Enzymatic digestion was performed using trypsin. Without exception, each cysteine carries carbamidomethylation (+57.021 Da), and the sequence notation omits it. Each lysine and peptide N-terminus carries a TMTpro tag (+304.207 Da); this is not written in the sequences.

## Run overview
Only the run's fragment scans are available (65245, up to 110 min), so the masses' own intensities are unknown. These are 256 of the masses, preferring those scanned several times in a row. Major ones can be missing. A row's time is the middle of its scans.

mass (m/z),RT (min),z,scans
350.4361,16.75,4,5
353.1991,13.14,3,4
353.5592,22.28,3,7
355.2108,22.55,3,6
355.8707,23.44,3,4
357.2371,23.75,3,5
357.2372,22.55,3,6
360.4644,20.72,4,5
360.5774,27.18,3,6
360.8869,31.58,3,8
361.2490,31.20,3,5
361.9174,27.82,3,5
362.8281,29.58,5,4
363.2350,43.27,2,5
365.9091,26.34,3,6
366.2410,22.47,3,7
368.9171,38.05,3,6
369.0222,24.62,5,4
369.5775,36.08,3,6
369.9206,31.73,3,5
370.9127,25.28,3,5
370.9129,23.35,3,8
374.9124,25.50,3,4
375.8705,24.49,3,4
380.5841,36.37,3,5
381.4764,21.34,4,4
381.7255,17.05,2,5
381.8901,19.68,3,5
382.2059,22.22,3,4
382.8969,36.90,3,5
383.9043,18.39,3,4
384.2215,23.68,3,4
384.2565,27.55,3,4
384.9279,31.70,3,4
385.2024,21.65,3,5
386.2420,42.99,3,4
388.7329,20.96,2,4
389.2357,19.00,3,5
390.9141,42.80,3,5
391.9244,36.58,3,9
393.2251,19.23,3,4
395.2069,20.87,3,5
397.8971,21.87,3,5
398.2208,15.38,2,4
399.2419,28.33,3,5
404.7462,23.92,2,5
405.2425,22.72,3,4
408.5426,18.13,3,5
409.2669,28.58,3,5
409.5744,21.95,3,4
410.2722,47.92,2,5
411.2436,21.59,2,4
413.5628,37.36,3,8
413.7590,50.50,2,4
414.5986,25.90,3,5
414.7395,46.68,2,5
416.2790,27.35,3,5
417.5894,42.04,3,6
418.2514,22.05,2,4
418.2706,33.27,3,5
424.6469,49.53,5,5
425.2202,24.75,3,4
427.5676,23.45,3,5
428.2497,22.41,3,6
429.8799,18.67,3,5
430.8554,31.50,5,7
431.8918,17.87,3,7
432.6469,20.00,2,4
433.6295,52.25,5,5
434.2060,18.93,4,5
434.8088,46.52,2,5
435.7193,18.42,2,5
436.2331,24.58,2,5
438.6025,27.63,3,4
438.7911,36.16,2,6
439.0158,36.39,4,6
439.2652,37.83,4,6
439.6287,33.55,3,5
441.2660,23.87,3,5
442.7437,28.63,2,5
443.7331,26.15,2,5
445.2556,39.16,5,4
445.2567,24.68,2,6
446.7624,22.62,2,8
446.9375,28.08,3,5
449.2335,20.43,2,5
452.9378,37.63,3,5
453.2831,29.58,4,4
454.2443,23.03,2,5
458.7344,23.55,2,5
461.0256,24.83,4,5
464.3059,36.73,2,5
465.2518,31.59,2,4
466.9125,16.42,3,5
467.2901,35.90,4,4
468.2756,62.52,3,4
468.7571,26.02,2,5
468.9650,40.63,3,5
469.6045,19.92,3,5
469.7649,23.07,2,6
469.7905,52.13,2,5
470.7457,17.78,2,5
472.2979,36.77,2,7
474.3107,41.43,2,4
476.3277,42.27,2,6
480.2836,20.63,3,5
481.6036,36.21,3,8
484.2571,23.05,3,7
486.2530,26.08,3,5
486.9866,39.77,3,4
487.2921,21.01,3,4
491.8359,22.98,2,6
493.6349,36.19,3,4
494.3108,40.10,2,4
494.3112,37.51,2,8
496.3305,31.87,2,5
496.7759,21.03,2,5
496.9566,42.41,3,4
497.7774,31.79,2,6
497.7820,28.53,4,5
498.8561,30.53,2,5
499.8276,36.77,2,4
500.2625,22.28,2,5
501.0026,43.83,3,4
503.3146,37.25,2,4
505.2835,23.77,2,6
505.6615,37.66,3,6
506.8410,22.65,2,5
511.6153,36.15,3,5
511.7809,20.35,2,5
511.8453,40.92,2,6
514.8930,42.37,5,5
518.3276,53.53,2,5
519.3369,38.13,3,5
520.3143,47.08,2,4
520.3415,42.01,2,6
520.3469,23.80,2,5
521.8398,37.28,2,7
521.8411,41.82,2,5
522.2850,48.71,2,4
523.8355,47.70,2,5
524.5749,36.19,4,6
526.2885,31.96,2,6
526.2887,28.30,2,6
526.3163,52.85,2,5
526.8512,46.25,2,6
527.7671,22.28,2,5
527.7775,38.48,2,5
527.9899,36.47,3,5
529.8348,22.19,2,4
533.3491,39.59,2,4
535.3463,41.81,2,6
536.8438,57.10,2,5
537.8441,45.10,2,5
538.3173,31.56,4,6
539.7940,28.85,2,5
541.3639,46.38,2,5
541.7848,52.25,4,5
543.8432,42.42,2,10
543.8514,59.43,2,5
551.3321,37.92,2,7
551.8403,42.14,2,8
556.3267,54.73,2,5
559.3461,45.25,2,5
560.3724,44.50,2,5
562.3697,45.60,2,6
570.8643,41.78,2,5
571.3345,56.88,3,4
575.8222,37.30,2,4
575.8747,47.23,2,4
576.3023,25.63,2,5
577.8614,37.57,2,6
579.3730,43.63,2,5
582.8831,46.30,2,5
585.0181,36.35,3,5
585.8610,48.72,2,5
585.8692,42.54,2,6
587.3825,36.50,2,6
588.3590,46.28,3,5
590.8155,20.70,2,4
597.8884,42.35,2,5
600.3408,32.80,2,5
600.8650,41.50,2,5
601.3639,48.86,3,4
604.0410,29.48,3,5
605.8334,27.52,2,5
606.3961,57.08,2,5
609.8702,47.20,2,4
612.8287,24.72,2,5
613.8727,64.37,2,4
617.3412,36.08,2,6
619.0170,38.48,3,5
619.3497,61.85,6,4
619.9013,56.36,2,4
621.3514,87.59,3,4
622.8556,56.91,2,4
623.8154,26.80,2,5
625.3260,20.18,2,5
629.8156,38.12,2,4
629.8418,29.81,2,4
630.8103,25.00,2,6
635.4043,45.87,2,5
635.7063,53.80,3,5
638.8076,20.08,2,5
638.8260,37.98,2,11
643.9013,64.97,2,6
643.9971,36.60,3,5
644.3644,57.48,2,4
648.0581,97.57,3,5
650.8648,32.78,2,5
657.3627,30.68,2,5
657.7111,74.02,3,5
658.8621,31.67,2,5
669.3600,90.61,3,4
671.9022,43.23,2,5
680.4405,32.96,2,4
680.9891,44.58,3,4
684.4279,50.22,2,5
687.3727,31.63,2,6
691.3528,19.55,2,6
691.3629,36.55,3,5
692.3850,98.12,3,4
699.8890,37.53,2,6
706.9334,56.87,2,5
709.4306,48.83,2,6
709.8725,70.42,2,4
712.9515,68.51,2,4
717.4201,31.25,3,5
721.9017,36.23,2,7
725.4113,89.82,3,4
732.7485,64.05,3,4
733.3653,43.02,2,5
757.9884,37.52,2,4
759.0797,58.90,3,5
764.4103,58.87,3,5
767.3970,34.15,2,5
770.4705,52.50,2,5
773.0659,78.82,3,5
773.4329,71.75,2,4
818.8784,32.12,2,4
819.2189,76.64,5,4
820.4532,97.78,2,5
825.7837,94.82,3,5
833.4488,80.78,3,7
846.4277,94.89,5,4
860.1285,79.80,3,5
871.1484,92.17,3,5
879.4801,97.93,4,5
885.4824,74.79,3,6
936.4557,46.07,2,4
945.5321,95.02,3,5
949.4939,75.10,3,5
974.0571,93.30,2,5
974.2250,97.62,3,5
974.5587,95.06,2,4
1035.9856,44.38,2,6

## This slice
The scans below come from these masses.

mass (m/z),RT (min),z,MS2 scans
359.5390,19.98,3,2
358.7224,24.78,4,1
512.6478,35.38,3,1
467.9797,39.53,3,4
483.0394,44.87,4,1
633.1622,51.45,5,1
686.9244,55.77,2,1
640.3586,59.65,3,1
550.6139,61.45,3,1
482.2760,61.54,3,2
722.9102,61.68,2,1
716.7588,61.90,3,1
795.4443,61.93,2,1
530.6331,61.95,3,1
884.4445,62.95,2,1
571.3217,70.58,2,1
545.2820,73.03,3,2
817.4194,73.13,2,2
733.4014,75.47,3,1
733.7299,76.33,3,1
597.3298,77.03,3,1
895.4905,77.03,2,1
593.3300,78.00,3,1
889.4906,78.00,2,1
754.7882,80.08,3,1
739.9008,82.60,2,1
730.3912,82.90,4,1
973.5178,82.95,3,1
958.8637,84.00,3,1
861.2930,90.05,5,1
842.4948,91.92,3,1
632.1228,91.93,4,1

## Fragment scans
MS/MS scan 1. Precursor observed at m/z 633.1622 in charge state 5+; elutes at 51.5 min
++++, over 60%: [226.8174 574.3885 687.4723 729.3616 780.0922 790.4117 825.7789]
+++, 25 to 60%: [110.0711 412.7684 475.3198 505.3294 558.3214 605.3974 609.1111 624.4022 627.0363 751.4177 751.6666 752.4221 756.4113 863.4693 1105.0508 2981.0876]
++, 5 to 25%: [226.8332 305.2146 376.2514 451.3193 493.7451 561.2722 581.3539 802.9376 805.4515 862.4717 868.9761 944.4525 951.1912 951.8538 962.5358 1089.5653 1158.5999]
Peaks accounted for: {"561.2722": "y6", "729.3616": "y8 +PA", "944.4525": "y10 +SQ", "802.9376": "y13++ +DLK", "756.4113": "y16+++ +DKD", "780.0922": "y17+++ +A", "825.7789": "y18+++ +H", "863.4693": "y19+++ +I", "376.2514": "b1 +A", "475.3198": "b2 +V", "574.3885": "b3 +V", "687.4723": "b4 +I", "412.7684": "b5++ +H", "558.3214": "b10+++", "110.0711": "imm. H", "305.2146": "cleaved tag"}
Match: AVVIHADKDDLKSQPAGNSGAR - 0.99

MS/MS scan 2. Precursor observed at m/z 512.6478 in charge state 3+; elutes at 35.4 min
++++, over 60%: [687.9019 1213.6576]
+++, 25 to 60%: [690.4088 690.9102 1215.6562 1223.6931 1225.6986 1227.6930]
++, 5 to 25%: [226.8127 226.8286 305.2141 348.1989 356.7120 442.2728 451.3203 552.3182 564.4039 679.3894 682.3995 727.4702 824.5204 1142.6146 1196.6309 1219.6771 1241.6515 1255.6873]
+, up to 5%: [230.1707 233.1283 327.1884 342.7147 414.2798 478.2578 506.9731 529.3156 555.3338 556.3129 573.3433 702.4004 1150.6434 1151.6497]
Peaks accounted for: {"451.3203": "y1 +K", "564.4039": "y2 +L", "727.4702": "y3 +Y", "824.5204": "y4 +P", "442.2728": "b1 +H", "556.3129": "b2 +N", "356.7120": "b3++ +R", "348.1989": "b3-NH3++", "478.2578": "b5-NH3++", "414.2798": "a1", "506.9731": "p-NH3+++", "305.2141": "cleaved tag"}
Match: HNRPYLK - 0.99

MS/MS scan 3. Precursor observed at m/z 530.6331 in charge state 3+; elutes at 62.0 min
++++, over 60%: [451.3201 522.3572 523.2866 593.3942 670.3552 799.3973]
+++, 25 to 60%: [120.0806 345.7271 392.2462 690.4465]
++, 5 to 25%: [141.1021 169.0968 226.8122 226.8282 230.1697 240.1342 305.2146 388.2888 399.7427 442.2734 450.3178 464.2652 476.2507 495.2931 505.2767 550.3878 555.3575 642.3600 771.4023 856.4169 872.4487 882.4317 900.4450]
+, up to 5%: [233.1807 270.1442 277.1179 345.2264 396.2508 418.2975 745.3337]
Peaks accounted for: {"451.3201": "y1 +K", "522.3572": "y2 +A", "593.3942": "y3 +A", "690.4465": "y4 +P", "345.7271": "y4++", "396.2508": "y5++ +T", "392.2462": "b1 +S", "523.2866": "b2 +M", "670.3552": "b3 +F", "799.3973": "b4 +E", "900.4450": "b5 +T", "505.2767": "b2-H2O", "882.4317": "b5-H2O", "495.2931": "a2", "642.3600": "a3", "771.4023": "a4", "872.4487": "a5", "141.1021": "internal PA-CO", "169.0968": "internal PA", "240.1342": "internal PAA", "270.1442": "internal TPA", "277.1179": "internal FE", "120.0806": "imm. F", "305.2146": "cleaved tag"}
Match: SMFETPAAK - 0.99

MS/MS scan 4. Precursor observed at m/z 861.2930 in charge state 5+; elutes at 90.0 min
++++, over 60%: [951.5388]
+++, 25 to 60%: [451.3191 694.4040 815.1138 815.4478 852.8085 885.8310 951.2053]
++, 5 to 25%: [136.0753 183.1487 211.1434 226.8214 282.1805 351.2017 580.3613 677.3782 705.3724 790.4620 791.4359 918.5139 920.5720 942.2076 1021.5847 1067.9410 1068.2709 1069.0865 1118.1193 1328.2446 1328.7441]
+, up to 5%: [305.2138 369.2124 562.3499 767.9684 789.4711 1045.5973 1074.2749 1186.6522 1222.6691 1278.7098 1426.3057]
Peaks accounted for: {"451.3191": "y1 +K", "580.3613": "y2 +E", "694.4040": "y3 +N", "920.5720": "y5 +LL", "789.4711": "b4", "918.5139": "b5 +E", "767.9684": "b8++ +ALK", "1118.1193": "b14++", "1186.6522": "b15++ +H", "791.4359": "b15+++", "815.1138": "b16+++ +A", "1278.7098": "b17++ +I", "852.8085": "b17+++", "1328.2446": "b18++ +V", "885.8310": "b18+++", "1426.3057": "b20++ +PV", "951.2053": "b20+++", "562.3499": "y2-H2O", "677.3782": "y3-NH3", "790.4620": "y4-NH3", "183.1487": "internal PI-CO", "211.1434": "internal PI", "282.1805": "internal PIA", "369.2124": "internal PIAS", "136.0753": "imm. Y", "305.2138": "cleaved tag", "815.4478": "b16+++ iso1", "951.5388": "b20+++ iso1", "1328.7441": "b18++ iso1"}
Match: LIEEEALKENTQEVHAIVPVPIASYLLNEK - 0.90

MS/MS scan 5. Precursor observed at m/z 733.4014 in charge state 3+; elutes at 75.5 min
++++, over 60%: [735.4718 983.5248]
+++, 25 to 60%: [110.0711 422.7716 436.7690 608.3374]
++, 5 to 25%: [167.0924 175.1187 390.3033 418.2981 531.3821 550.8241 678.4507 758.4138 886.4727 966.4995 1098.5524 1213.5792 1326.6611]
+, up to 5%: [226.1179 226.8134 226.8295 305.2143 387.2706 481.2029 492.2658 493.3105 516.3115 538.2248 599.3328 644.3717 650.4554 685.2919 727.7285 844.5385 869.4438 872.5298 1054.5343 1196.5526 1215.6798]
Peaks accounted for: {"175.1187": "y1 +R", "387.2706": "y3 +LV", "516.3115": "y4 +E", "644.3717": "y5 +Q", "758.4138": "y6 +N", "886.4727": "y7 +Q", "983.5248": "y8 +P", "492.2658": "y8++", "1098.5524": "y9 +D", "1213.5792": "y10 +D", "1326.6611": "y11 +L", "418.2981": "b1 +I", "531.3821": "b2 +L", "678.4507": "b3 +F", "735.4718": "b4 +G", "872.5298": "b5 +H", "436.7690": "b5++", "493.3105": "b6++ +L", "550.8241": "b7++ +D", "608.3374": "b8++ +D", "869.4438": "y7-NH3", "966.4995": "y8-NH3", "1196.5526": "y10-NH3", "599.3328": "b8-H2O++", "390.3033": "a1", "650.4554": "a3", "844.5385": "a5", "727.7285": "p-NH3+++", "226.1179": "internal PQ", "481.2029": "internal HLDD", "110.0711": "imm. H", "305.2143": "cleaved tag"}
Match: ILFGHLDDPQNQELVR - 0.99

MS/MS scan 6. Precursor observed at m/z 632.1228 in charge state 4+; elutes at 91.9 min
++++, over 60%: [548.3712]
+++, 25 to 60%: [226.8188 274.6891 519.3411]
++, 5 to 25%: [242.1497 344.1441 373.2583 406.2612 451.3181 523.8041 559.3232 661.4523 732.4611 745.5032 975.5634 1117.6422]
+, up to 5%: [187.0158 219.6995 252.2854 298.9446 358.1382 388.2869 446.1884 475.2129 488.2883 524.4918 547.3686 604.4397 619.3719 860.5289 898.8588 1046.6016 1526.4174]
Peaks accounted for: {"451.3181": "y1 +K", "548.3712": "y2 +P", "274.6891": "y2++", "661.4523": "y3 +L", "406.2612": "b1 +T", "519.3411": "b2 +L", "745.5032": "b4 +IL", "860.5289": "b5 +D", "975.5634": "b6 +D", "1046.6016": "b7 +A", "1117.6422": "b8 +A", "604.4397": "a3", "242.1497": "internal IAG", "344.1441": "internal LDD"}
Match: TLILDDAAIAGLEYTLPK - 0.99

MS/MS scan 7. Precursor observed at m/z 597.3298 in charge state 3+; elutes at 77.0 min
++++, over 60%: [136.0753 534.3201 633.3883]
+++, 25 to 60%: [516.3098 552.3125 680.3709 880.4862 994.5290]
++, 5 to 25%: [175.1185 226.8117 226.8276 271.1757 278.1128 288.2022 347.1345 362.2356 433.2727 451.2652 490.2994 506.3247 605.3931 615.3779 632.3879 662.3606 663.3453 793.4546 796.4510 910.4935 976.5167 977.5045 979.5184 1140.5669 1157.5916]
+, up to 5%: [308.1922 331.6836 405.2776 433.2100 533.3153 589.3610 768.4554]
Peaks accounted for: {"175.1185": "y1 +R", "288.2022": "y2 +L", "451.2652": "y3 +Y", "552.3125": "y4 +T", "680.3709": "y5 +Q", "793.4546": "y6 +L", "880.4862": "y7 +S", "994.5290": "y8 +N", "1157.5916": "y9 +Y", "362.2356": "b1 +G", "433.2727": "b2 +A", "534.3201": "b3 +T", "633.3883": "b4 +V", "796.4510": "b5 +Y", "910.4935": "b6 +N", "271.1757": "y2-NH3", "662.3606": "y5-H2O", "663.3453": "y5-NH3", "331.6836": "y5-H2O++", "976.5167": "y8-H2O", "977.5045": "y8-NH3", "1140.5669": "y9-NH3", "516.3098": "b3-H2O", "615.3779": "b4-H2O", "979.5184": "b7-H2O", "405.2776": "a2", "506.3247": "a3", "605.3931": "a4", "768.4554": "a5", "278.1128": "internal YN", "136.0753": "imm. Y"}
Match: GATVYNSLQTYLR - 0.99

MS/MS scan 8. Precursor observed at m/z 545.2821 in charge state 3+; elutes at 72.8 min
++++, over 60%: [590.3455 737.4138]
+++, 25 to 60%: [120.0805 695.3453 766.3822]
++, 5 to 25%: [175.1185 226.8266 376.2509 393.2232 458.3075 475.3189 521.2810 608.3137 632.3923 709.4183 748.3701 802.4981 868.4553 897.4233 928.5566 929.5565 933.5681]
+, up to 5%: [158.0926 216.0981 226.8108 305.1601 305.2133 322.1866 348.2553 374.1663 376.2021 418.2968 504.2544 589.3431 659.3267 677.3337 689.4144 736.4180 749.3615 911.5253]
Peaks accounted for: {"175.1185": "y1 +R", "322.1866": "y2 +F", "393.2232": "y3 +A", "521.2810": "y4 +Q", "608.3137": "y5 +S", "695.3453": "y6 +S", "766.3822": "y7 +A", "897.4233": "y8 +M", "376.2509": "b1 +A", "475.3189": "b2 +V", "590.3455": "b3 +D", "737.4138": "b4 +F", "868.4553": "b5 +M", "158.0926": "y1-NH3", "305.1601": "y2-NH3", "504.2544": "y4-NH3", "677.3337": "y6-H2O", "748.3701": "y7-H2O", "749.3615": "y7-NH3", "348.2553": "a1", "709.4183": "a4", "216.0981": "internal SQ", "374.1663": "internal ASSQ", "120.0805": "imm. F", "305.2133": "cleaved tag"}
Match: AVDFMASSQAFR - 0.99

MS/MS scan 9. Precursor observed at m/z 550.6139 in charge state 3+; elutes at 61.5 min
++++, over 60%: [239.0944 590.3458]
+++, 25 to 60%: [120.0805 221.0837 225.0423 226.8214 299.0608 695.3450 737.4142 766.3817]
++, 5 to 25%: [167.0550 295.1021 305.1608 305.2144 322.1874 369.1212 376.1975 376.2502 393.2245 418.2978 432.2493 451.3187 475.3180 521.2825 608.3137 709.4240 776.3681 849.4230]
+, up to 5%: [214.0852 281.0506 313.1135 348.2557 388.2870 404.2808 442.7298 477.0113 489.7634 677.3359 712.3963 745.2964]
Against scan 8, this peptide measures about 16.00 Da heavier. Recurring here: scan 8's b3, b4, y2, y3, y4, y5, y6 and y7.
Peaks accounted for: {"322.1874": "y2 +FR", "393.2245": "y3 +A", "521.2825": "y4 +Q", "608.3137": "y5 +S", "695.3450": "y6 +S", "766.3817": "y7 +A", "376.2502": "b1 +A", "475.3180": "b2 +V", "590.3458": "b3 +D", "737.4142": "b4 +F", "305.1608": "y2-NH3", "376.1975": "y3-NH3", "677.3359": "y6-H2O", "849.4230": "y8-CH4SO", "348.2557": "a1", "709.4240": "a4", "120.0805": "imm. F", "305.2144": "cleaved tag"}
Match: AVDFM(ox)ASSQAFR - 0.99

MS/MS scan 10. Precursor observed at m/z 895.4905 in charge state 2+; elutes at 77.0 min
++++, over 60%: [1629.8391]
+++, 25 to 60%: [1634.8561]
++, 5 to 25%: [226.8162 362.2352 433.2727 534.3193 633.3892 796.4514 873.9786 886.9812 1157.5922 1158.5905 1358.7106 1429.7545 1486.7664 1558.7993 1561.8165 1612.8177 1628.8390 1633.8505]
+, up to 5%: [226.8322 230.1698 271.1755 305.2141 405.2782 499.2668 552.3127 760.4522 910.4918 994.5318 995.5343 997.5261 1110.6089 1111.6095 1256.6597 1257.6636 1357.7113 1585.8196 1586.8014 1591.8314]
The same neutral mass as scan 7, in a different charge state and at about the same time. The peaks in common include that scan's b2, b3, b4, b5, b6, y4, y8 and y9.
Peaks accounted for: {"552.3127": "y4", "994.5318": "y8", "1157.5922": "y9 +Y", "1256.6597": "y10 +V", "1357.7113": "y11 +T", "362.2352": "b1 +G", "433.2727": "b2 +A", "534.3193": "b3 +T", "633.3892": "b4 +V", "796.4514": "b5 +Y", "910.4918": "b6 +N", "997.5261": "b7 +S", "1110.6089": "b8 +L", "271.1755": "y2-NH3", "405.2782": "a2", "886.9812": "p-NH3++", "305.2141": "cleaved tag", "995.5343": "y8 iso1", "1111.6095": "b8 iso1", "1158.5905": "y9 iso1", "1257.6636": "y10 iso1"}
Match: GATVYNSLQTYLR - 0.99

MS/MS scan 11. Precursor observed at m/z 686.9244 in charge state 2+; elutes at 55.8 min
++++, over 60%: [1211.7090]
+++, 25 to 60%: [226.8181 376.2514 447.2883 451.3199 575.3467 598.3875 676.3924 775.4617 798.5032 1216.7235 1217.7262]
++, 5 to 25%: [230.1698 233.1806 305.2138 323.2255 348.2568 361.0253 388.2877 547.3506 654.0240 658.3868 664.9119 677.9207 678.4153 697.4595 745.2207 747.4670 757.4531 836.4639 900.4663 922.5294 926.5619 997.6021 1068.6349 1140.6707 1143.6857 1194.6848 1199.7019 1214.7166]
Peaks accounted for: {"451.3199": "y1 +K", "598.3875": "y2 +F", "697.4595": "y3 +V", "798.5032": "y4 +T", "926.5619": "y5 +Q", "997.6021": "y6 +A", "376.2514": "b1 +A", "447.2883": "b2 +A", "575.3467": "b3 +Q", "676.3924": "b4 +T", "775.4617": "b5 +V", "922.5294": "b6 +F", "658.3868": "b4-H2O", "757.4531": "b5-H2O", "348.2568": "a1", "547.3506": "a3", "747.4670": "a5", "677.9207": "p-H2O++", "678.4153": "p-NH3++", "305.2138": "cleaved tag"}
Match: AAQTVFK - 0.99

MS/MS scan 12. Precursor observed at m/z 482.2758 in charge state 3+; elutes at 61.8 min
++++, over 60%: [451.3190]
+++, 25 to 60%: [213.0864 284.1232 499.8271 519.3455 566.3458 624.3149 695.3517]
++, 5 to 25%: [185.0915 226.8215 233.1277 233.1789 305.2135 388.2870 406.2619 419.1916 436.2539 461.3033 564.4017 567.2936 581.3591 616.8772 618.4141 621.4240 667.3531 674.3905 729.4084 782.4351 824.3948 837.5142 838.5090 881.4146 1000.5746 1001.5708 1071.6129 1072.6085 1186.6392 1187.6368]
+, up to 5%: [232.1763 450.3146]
Peaks accounted for: {"451.3190": "y1 +K", "564.4017": "y2 +L", "621.4240": "y3 +G", "436.2539": "b1 +M", "567.2936": "b2 +M", "624.3149": "b3 +G", "695.3517": "b4 +A", "824.3948": "b5 +E", "881.4146": "b6 +G", "667.3531": "a4", "305.2135": "cleaved tag"}
Match: MMGAEGLK - 0.99

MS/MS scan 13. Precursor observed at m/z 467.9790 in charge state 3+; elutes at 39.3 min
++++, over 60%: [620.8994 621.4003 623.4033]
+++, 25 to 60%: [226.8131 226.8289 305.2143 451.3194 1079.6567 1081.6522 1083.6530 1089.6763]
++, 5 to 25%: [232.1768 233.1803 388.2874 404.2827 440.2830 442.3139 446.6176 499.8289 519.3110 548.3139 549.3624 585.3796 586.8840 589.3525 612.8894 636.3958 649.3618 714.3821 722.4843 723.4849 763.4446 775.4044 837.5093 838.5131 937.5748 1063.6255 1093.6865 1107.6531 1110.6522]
Peaks accounted for: nothing assigned
Match: no peptide assigned

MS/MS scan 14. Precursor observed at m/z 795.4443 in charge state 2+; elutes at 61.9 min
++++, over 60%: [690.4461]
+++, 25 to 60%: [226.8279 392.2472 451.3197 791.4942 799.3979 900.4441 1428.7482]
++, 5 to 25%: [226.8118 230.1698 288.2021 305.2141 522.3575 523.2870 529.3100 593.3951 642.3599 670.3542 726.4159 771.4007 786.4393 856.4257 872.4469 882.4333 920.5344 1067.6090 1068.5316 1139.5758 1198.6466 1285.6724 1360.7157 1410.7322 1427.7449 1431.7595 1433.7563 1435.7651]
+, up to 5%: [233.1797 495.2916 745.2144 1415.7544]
Same neutral mass as scan 3, at another charge and at about the same time. Shared peaks include that scan's b2, b3, b4, b5, y1, y2, y3 and y4.
Peaks accounted for: {"451.3197": "y1 +K", "522.3575": "y2 +A", "593.3951": "y3 +A", "690.4461": "y4 +P", "791.4942": "y5 +T", "920.5344": "y6 +E", "1067.6090": "y7 +F", "1198.6466": "y8 +M", "392.2472": "b1 +S", "523.2870": "b2 +M", "670.3542": "b3 +F", "799.3979": "b4 +E", "900.4441": "b5 +T", "1068.5316": "b7 +PA", "1139.5758": "b8 +A", "882.4333": "b5-H2O", "495.2916": "a2", "642.3599": "a3", "771.4007": "a4", "872.4469": "a5", "786.4393": "p-H2O++", "305.2141": "cleaved tag"}
Match: SMFETPAAK - 0.99

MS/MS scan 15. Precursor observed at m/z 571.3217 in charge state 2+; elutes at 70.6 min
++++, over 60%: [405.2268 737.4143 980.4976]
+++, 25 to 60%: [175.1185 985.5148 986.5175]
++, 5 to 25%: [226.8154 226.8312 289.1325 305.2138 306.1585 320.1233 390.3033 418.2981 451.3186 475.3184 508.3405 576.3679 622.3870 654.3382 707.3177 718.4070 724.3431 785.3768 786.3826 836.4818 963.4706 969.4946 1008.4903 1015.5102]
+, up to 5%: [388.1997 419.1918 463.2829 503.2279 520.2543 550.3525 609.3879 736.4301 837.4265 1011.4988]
Peaks accounted for: {"175.1185": "y1 +R", "306.1585": "y2 +M", "405.2268": "y3 +V", "520.2543": "y4 +D", "724.3431": "y6 +GF", "418.2981": "b1 +I", "475.3184": "b2 +G", "622.3870": "b3 +F", "737.4143": "b4 +D", "836.4818": "b5 +V", "289.1325": "y2-NH3", "388.1997": "y3-NH3", "503.2279": "y4-NH3", "707.3177": "y6-NH3", "390.3033": "a1", "320.1233": "internal GFD", "419.1918": "internal GFDV", "305.2138": "cleaved tag"}
Match: IGFDVMR - 0.99
Probable co-eluting peptide: YADMLAMSAK (3+, m/z 570.31): y1 451.3186, y3 609.3879, b3 654.3382, b4 785.3768, b6 969.4946

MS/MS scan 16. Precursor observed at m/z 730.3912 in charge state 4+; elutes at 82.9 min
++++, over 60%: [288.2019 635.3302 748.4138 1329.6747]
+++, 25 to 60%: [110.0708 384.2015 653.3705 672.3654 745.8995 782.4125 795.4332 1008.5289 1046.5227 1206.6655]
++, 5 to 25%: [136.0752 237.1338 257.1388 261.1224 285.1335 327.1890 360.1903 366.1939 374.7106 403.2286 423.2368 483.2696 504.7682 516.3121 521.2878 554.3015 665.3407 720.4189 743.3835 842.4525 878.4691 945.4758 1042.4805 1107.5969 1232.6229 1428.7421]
Peaks accounted for: {"288.2019": "y2 +LR", "403.2286": "y3 +D", "516.3121": "y4 +I", "653.3705": "y5 +H", "327.1890": "y5++", "782.4125": "y6 +E", "945.4758": "y7 +Y", "1046.5227": "y8 +T", "1232.6229": "y10 +SV", "1329.6747": "y11 +P", "665.3407": "y11++", "1428.7421": "y12 +V", "521.2878": "b2 +SE", "635.3302": "b3 +N", "748.4138": "b4 +L", "1008.5289": "b6 +PY", "1107.5969": "b7 +V", "1206.6655": "b8 +V", "672.3654": "b9++ +H", "745.8995": "b10++ +F", "795.4332": "b11++ +V", "878.4691": "b13-H2O++", "720.4189": "a4", "237.1338": "internal VH", "257.1388": "internal HF-CO", "261.1224": "internal PY", "285.1335": "internal HF", "360.1903": "internal PYV", "384.2015": "internal VHF", "483.2696": "internal VVHF", "743.3835": "internal PYVVHF", "110.0708": "imm. H", "136.0752": "imm. Y"}
Match: SENLPYVVHFVPSVTYEHIDLR - 0.99

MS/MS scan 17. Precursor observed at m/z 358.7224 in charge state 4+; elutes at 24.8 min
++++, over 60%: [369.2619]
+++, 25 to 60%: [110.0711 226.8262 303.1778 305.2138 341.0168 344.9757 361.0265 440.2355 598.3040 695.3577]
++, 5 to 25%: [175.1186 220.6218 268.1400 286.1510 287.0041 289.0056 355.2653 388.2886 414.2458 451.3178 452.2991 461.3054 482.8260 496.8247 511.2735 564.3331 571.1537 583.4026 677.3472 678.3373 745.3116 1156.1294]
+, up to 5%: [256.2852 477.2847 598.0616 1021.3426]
Peaks accounted for: {"175.1186": "y1 +R", "303.1778": "y2 +Q", "440.2355": "y3 +H", "220.6218": "y3++", "511.2735": "y4 +A", "598.3040": "y5 +S", "695.3577": "y6 +P", "369.2619": "b1++ +K", "461.3054": "b3++ +PS", "496.8247": "b4++ +A", "286.1510": "y2-NH3", "677.3472": "y6-H2O", "678.3373": "y6-NH3", "452.2991": "b3-H2O++", "110.0711": "imm. H", "305.2138": "cleaved tag"}
Match: KPSAHQR - 0.99

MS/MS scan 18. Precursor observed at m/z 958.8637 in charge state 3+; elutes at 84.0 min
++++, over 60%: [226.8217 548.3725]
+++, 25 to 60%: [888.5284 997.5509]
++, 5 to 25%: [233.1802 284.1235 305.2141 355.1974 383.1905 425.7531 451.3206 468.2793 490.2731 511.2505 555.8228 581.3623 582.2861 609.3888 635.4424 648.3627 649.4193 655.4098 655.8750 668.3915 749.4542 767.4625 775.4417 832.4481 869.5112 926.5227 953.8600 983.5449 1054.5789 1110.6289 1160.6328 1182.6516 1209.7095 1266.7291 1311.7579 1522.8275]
Peaks accounted for: {"451.3206": "y1 +K", "548.3725": "y2 +P", "649.4193": "y3 +T", "869.5112": "y5 +GY", "926.5227": "y6 +G", "983.5449": "y7 +G", "1054.5789": "y8 +A", "1182.6516": "y9 +Q", "468.2793": "b1 +Y", "581.3623": "b2 +I", "668.3915": "b3 +S", "767.4625": "b4 +V", "997.5509": "b6 +TE", "1110.6289": "b7 +L", "1209.7095": "b8 +V", "749.4542": "b4-H2O", "284.1235": "internal PEG", "383.1905": "internal PEGV", "511.2505": "internal PEGVQ", "582.2861": "internal PEGVQA", "305.2141": "cleaved tag"}
Match: YISVTELVTPEGVQAGGGYTPK - 0.99

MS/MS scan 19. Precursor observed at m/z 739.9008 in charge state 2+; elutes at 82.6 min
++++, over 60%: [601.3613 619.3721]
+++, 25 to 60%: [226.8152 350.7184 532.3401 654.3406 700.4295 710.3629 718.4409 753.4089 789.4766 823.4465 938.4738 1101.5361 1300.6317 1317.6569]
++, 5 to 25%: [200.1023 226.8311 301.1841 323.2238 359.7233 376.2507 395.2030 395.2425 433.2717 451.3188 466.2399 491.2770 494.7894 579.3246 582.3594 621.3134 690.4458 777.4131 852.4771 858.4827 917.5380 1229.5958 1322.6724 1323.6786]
Peaks accounted for: {"858.4827": "y6", "621.3134": "b3 +NSD"}
Match: NSDIIFYFR - 0.60
Probable co-eluting peptide: AGVSVAQAQYDLMLAGYR (3+, m/z 739.73): y3 395.2030, b2 433.2717, y4 466.2399, b3 532.3401, y5 579.3246, b4 619.3721, y6 710.3629, b5 718.4409, b6 789.4766, y7 823.4465, b7 917.5380, y8 938.4738, y9 1101.5361, y10 1229.5958, y11 1300.6317

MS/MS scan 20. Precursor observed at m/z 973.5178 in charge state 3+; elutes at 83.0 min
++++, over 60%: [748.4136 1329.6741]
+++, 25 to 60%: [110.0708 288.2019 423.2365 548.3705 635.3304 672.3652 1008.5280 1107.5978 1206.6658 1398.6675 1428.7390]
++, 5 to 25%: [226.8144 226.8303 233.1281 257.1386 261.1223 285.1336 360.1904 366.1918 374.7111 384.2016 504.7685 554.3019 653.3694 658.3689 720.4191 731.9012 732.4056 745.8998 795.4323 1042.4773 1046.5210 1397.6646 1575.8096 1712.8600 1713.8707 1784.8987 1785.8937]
The same neutral mass as scan 16, in a different charge state and at about the same time. Shared peaks include scan 16's b9++, b10++, b11++, y2, y5, y8, y11 and y12.
Peaks accounted for: {"288.2019": "y2 +LR", "653.3694": "y5 +HID", "1046.5210": "y8 +TYE", "1329.6741": "y11 +PSV", "1428.7390": "y12 +V", "1575.8096": "y13 +F", "1712.8600": "y14 +H", "635.3304": "b3 +SEN", "748.4136": "b4 +L", "1008.5280": "b6 +PY", "1107.5978": "b7 +V", "1206.6658": "b8 +V", "672.3652": "b9++ +H", "745.8998": "b10++ +F", "795.4323": "b11++ +V", "720.4191": "a4", "233.1281": "internal PY-CO", "257.1386": "internal HF-CO", "261.1223": "internal PY", "285.1336": "internal HF", "360.1904": "internal PYV", "384.2016": "internal VHF", "110.0708": "imm. H", "1713.8707": "y14 iso1"}
Match: SENLPYVVHFVPSVTYEHIDLR - 0.99

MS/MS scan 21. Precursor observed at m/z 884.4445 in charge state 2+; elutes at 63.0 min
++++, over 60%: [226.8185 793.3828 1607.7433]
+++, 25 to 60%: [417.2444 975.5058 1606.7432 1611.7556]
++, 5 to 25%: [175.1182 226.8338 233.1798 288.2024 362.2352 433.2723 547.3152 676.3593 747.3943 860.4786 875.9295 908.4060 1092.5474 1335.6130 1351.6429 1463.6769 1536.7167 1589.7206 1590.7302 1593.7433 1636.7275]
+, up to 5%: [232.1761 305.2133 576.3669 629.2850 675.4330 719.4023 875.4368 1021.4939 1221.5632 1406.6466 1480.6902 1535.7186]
Peaks accounted for: {"175.1182": "y1 +R", "288.2024": "y2 +L", "417.2444": "y3 +E", "793.3828": "y6 +FND", "908.4060": "y7 +D", "1021.4939": "y8 +I", "1221.5632": "y10 +EA", "1335.6130": "y11 +N", "1406.6466": "y12 +A", "362.2352": "b1 +G", "433.2723": "b2 +A", "547.3152": "b3 +N", "676.3593": "b4 +E", "747.3943": "b5 +A", "860.4786": "b6 +I", "975.5058": "b7 +D", "1351.6429": "b10 +FND", "1480.6902": "b11 +E", "629.2850": "y5-NH3", "719.4023": "a5", "875.4368": "p-H2O++", "875.9295": "p-NH3++", "305.2133": "cleaved tag"}
Match: GANEAIDFNDELR - 0.99

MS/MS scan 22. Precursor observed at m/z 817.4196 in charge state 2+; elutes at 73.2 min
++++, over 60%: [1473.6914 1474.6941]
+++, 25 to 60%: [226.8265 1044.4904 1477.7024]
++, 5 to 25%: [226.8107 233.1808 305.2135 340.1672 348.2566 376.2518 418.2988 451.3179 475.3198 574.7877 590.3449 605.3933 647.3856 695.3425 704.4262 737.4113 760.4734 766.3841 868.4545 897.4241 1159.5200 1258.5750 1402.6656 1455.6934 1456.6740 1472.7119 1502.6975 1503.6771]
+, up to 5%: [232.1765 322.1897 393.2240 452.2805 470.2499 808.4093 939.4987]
Same neutral mass as scan 8, in a different charge state and at about the same time. The peaks in common include that scan's b3, b4, b5, y2, y3, y6, y7 and y8.
Peaks accounted for: {"322.1897": "y2 +FR", "393.2240": "y3 +A", "695.3425": "y6 +SSQ", "766.3841": "y7 +A", "897.4241": "y8 +M", "1044.4904": "y9 +F", "1159.5200": "y10 +D", "1258.5750": "y11 +V", "376.2518": "b1 +A", "475.3198": "b2 +V", "590.3449": "b3 +D", "737.4113": "b4 +F", "868.4545": "b5 +M", "939.4987": "b6 +A", "348.2566": "a1", "808.4093": "p-H2O++", "305.2135": "cleaved tag"}
Match: AVDFMASSQAFR - 0.99

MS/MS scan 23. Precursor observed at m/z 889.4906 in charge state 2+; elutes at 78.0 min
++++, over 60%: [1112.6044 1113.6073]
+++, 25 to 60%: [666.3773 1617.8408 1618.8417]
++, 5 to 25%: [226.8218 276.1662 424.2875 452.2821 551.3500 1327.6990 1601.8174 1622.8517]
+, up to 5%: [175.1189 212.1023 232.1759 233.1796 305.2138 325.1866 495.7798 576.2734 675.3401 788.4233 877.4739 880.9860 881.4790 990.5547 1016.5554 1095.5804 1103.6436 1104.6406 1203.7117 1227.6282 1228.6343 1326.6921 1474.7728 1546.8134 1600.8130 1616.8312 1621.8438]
Peaks accounted for: {"175.1189": "y1 +R", "276.1662": "y2 +T", "576.2734": "y5 +GNE", "675.3401": "y6 +V", "788.4233": "y7 +L", "1112.6044": "y10 +PNL", "1227.6282": "y11 +D", "1326.6921": "y12 +V", "452.2821": "b1 +F", "551.3500": "b2 +V", "666.3773": "b3 +D", "877.4739": "b5 +PN", "990.5547": "b6 +L", "1103.6436": "b7 +L", "1095.5804": "y10-NH3", "424.2875": "a1", "212.1023": "internal PN", "325.1866": "internal PNL", "305.2138": "cleaved tag", "1104.6406": "b7 iso1"}
Match: FVDPNLLVGNETR - 0.99

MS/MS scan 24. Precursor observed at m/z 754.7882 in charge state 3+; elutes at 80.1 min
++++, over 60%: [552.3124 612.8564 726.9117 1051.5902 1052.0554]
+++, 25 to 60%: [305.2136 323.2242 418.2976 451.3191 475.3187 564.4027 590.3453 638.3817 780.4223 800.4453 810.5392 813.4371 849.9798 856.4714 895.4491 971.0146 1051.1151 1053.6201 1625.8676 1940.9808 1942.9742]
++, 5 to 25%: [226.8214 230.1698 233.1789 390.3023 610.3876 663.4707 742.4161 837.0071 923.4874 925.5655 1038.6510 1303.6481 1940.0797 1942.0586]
Peaks accounted for: {"451.3191": "y1 +K", "564.4027": "y2 +L", "663.4707": "y3 +V", "810.5392": "y4 +F", "925.5655": "y5 +D", "1038.6510": "y6 +I", "837.0071": "y9++ +KSD", "418.2976": "b1 +L", "475.3187": "b2 +G", "590.3453": "b3 +D", "612.8564": "b6++ +KSD", "726.9117": "b8++ +ID", "800.4453": "b9++ +F", "849.9798": "b10++ +V", "390.3023": "a1", "305.2136": "cleaved tag"}
Match: LGDKSDIDFVLK - 0.99

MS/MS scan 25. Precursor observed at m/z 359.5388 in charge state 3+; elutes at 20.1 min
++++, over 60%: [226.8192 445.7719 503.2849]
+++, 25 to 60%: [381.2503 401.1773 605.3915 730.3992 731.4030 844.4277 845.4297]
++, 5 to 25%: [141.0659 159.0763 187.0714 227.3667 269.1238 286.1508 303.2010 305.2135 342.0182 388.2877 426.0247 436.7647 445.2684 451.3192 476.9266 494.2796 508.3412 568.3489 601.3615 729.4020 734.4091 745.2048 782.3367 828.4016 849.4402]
Peaks accounted for: nothing assigned
Match: unassigned

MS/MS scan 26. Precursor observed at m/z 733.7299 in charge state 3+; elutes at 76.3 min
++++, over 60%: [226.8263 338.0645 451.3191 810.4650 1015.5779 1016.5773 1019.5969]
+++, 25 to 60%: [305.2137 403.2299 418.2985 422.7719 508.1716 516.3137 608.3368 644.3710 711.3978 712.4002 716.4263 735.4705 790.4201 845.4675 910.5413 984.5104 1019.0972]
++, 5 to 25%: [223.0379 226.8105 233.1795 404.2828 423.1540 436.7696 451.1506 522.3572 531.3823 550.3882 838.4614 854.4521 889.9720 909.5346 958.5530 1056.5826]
Peaks accounted for: {"516.3137": "y4", "644.3710": "y5 +Q", "984.5104": "y8 +PQN(deam)", "418.2985": "b1 +I", "531.3823": "b2 +L", "735.4705": "b4 +FG", "436.7696": "b5++ +H", "608.3368": "b8++ +LDD", "305.2137": "cleaved tag"}
Match: ILFGHLDDPQN(deam)QELVR - 0.50; ILFGHLDDPQ(deam)NQELVR - 0.20; ILFGHLDDPQNQ(deam)ELVR - 0.05
The site of the modification is ambiguous.

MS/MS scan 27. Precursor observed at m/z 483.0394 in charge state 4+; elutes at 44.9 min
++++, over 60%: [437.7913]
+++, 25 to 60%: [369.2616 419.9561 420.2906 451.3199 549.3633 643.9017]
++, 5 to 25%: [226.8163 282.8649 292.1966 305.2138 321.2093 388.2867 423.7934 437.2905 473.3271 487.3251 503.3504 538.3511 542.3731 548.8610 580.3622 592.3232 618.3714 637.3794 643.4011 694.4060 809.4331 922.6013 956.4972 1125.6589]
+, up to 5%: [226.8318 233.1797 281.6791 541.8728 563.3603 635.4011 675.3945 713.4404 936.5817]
Peaks accounted for: {"451.3199": "y1 +K", "580.3622": "y2 +E", "637.3794": "y3 +G", "694.4060": "y4 +G", "809.4331": "y5 +D", "956.4972": "y6 +F", "369.2616": "b1++ +K", "437.7913": "b2++ +H", "292.1966": "b2+++", "487.3251": "b3++ +V", "618.3714": "b5++ +FD", "675.3945": "b7++ +GG", "281.6791": "y2-H2O++", "305.2138": "cleaved tag"}
Match: KHVFDGGEK - 0.99

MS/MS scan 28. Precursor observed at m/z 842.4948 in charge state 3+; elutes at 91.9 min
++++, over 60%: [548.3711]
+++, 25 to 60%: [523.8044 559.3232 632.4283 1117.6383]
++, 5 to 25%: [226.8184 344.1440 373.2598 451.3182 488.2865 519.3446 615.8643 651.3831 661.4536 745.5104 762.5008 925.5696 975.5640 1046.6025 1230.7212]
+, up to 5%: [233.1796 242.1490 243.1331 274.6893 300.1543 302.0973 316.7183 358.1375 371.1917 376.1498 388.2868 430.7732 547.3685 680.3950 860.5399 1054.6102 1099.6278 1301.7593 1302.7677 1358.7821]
Same neutral mass as scan 6, at another charge and at about the same time. Recurring here: that scan's b5, b6, b7, b8, y1, y2, y2++ and y3.
Peaks accounted for: {"451.3182": "y1 +K", "548.3711": "y2 +P", "274.6893": "y2++", "661.4536": "y3 +L", "762.5008": "y4 +T", "925.5696": "y5 +Y", "1054.6102": "y6 +E", "519.3446": "b2 +TL", "632.4283": "b3 +I", "745.5104": "b4 +L", "860.5399": "b5 +D", "975.5640": "b6 +D", "1046.6025": "b7 +A", "1117.6383": "b8 +A", "1230.7212": "b9 +I", "1301.7593": "b10 +A", "1358.7821": "b11 +G", "1099.6278": "b8-H2O", "242.1490": "internal IAG", "243.1331": "internal LE", "300.1543": "internal GLE", "302.0973": "internal DDA", "344.1440": "internal LDD", "371.1917": "internal DAAI", "1302.7677": "b10 iso1"}
Match: TLILDDAAIAGLEYTLPK - 0.99

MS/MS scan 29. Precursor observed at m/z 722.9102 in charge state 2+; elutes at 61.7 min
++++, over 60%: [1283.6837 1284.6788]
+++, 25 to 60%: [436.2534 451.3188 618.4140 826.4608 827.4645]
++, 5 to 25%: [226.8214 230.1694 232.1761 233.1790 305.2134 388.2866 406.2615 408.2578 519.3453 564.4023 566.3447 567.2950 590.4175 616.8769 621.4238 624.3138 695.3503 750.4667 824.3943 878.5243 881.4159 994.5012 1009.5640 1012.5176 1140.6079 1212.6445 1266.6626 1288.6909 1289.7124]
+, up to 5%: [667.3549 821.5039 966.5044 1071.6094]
Same neutral mass as scan 12, at another charge and at about the same time. Shared peaks include that scan's b2, b3, b4, b5, b6, y1, y2 and y3.
Peaks accounted for: {"451.3188": "y1 +K", "564.4023": "y2 +L", "621.4238": "y3 +G", "750.4667": "y4 +E", "821.5039": "y5 +A", "878.5243": "y6 +G", "1009.5640": "y7 +M", "436.2534": "b1 +M", "567.2950": "b2 +M", "624.3138": "b3 +G", "695.3503": "b4 +A", "824.3943": "b5 +E", "881.4159": "b6 +G", "994.5012": "b7 +L", "408.2578": "a1", "667.3549": "a4", "966.5044": "a7", "305.2134": "cleaved tag"}
Match: MMGAEGLK - 0.99

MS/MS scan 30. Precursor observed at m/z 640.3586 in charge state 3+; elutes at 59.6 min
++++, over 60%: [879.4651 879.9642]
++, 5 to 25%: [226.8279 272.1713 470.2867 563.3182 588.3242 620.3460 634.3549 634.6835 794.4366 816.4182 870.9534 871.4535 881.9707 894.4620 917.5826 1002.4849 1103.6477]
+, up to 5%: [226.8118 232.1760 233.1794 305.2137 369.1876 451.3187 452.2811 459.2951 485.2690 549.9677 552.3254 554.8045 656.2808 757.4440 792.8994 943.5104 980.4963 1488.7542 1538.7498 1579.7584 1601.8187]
Peaks accounted for: nothing assigned
Match: no confident match

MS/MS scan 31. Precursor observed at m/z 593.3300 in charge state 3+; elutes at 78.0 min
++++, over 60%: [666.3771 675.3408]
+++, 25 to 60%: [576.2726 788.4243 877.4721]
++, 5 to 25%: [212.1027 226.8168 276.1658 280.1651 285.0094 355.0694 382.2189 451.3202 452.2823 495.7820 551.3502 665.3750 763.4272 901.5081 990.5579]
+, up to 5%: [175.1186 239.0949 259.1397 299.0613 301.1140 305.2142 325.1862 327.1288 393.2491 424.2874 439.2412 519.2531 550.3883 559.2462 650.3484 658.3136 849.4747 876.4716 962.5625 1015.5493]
The same neutral mass as scan 23, in a different charge state and at about the same time. The peaks in common include scan 23's b3, b5, b6, y1, y2, y5, y6 and y7.
Peaks accounted for: {"175.1186": "y1 +R", "276.1658": "y2 +T", "519.2531": "y4 +NE", "576.2726": "y5 +G", "675.3408": "y6 +V", "788.4243": "y7 +L", "901.5081": "y8 +L", "1015.5493": "y9 +N", "452.2823": "b1 +F", "551.3502": "b2 +V", "666.3771": "b3 +D", "763.4272": "b4 +P", "877.4721": "b5 +N", "990.5579": "b6 +L", "259.1397": "y2-NH3", "559.2462": "y5-NH3", "658.3136": "y6-NH3", "424.2874": "a1", "849.4747": "a5", "962.5625": "a6", "212.1027": "internal PN", "301.1140": "internal GNE", "325.1862": "internal PNL", "327.1288": "internal DPN", "305.2142": "cleaved tag"}
Match: FVDPNLLVGNETR - 0.99

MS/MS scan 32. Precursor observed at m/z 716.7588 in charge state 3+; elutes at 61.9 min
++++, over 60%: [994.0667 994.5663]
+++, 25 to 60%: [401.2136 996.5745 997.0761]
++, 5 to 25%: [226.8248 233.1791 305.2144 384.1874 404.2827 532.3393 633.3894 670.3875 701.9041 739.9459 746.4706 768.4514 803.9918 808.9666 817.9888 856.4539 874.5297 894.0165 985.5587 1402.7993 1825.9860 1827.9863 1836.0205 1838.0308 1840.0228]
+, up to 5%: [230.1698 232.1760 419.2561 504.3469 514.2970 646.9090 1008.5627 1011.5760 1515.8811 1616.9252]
Peaks accounted for: {"401.2136": "y3 +PER", "514.2970": "y4 +I", "670.3875": "y6 +GV", "856.4539": "y8 +GE", "1402.7993": "y11 +GGK", "701.9041": "y11++", "1515.8811": "y12 +L", "1616.9252": "y13 +T", "808.9666": "y13++", "894.0165": "y15++ +GI", "419.2561": "b2 +GG", "532.3393": "b3 +I", "633.3894": "b4 +T", "746.4706": "b5 +L", "646.9090": "b8++ +GGK", "739.9459": "b10++ +GE", "768.4514": "b11++ +G", "817.9888": "b12++ +V", "874.5297": "b13++ +I", "384.1874": "y3-NH3", "504.3469": "a3", "305.2144": "cleaved tag"}
Match: GGITLGGKGEGVIPER - 0.99

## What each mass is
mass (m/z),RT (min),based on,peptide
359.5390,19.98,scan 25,unknown
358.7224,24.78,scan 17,KPSAHQR
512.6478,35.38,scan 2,HNRPYLK
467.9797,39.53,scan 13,unknown
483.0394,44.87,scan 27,KHVFDGGEK
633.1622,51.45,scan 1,AVVIHADKDDLKSQPAGNSGAR
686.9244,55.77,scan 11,AAQTVFK
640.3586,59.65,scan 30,unknown
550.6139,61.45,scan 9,AVDFM(ox)ASSQAFR
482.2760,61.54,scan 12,MMGAEGLK
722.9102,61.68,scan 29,MMGAEGLK
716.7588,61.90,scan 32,GGITLGGKGEGVIPER
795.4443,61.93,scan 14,SMFETPAAK
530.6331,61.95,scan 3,SMFETPAAK
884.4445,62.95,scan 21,GANEAIDFNDELR
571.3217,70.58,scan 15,IGFDVMR
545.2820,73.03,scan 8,AVDFMASSQAFR
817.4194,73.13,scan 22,AVDFMASSQAFR
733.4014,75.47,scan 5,ILFGHLDDPQNQELVR
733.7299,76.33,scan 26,ILFGHLDDPQN(deam)QELVR (only a guess)
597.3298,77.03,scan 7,GATVYNSLQTYLR
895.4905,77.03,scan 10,GATVYNSLQTYLR
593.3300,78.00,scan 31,FVDPNLLVGNETR
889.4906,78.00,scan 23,FVDPNLLVGNETR
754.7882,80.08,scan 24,LGDKSDIDFVLK
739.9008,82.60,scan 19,NSDIIFYFR (uncertain)
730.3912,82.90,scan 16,SENLPYVVHFVPSVTYEHIDLR
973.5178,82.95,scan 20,SENLPYVVHFVPSVTYEHIDLR
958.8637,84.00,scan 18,YISVTELVTPEGVQAGGGYTPK
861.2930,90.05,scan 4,LIEEEALKENTQEVHAIVPVPIASYLLNEK
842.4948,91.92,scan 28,TLILDDAAIAGLEYTLPK
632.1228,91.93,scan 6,TLILDDAAIAGLEYTLPK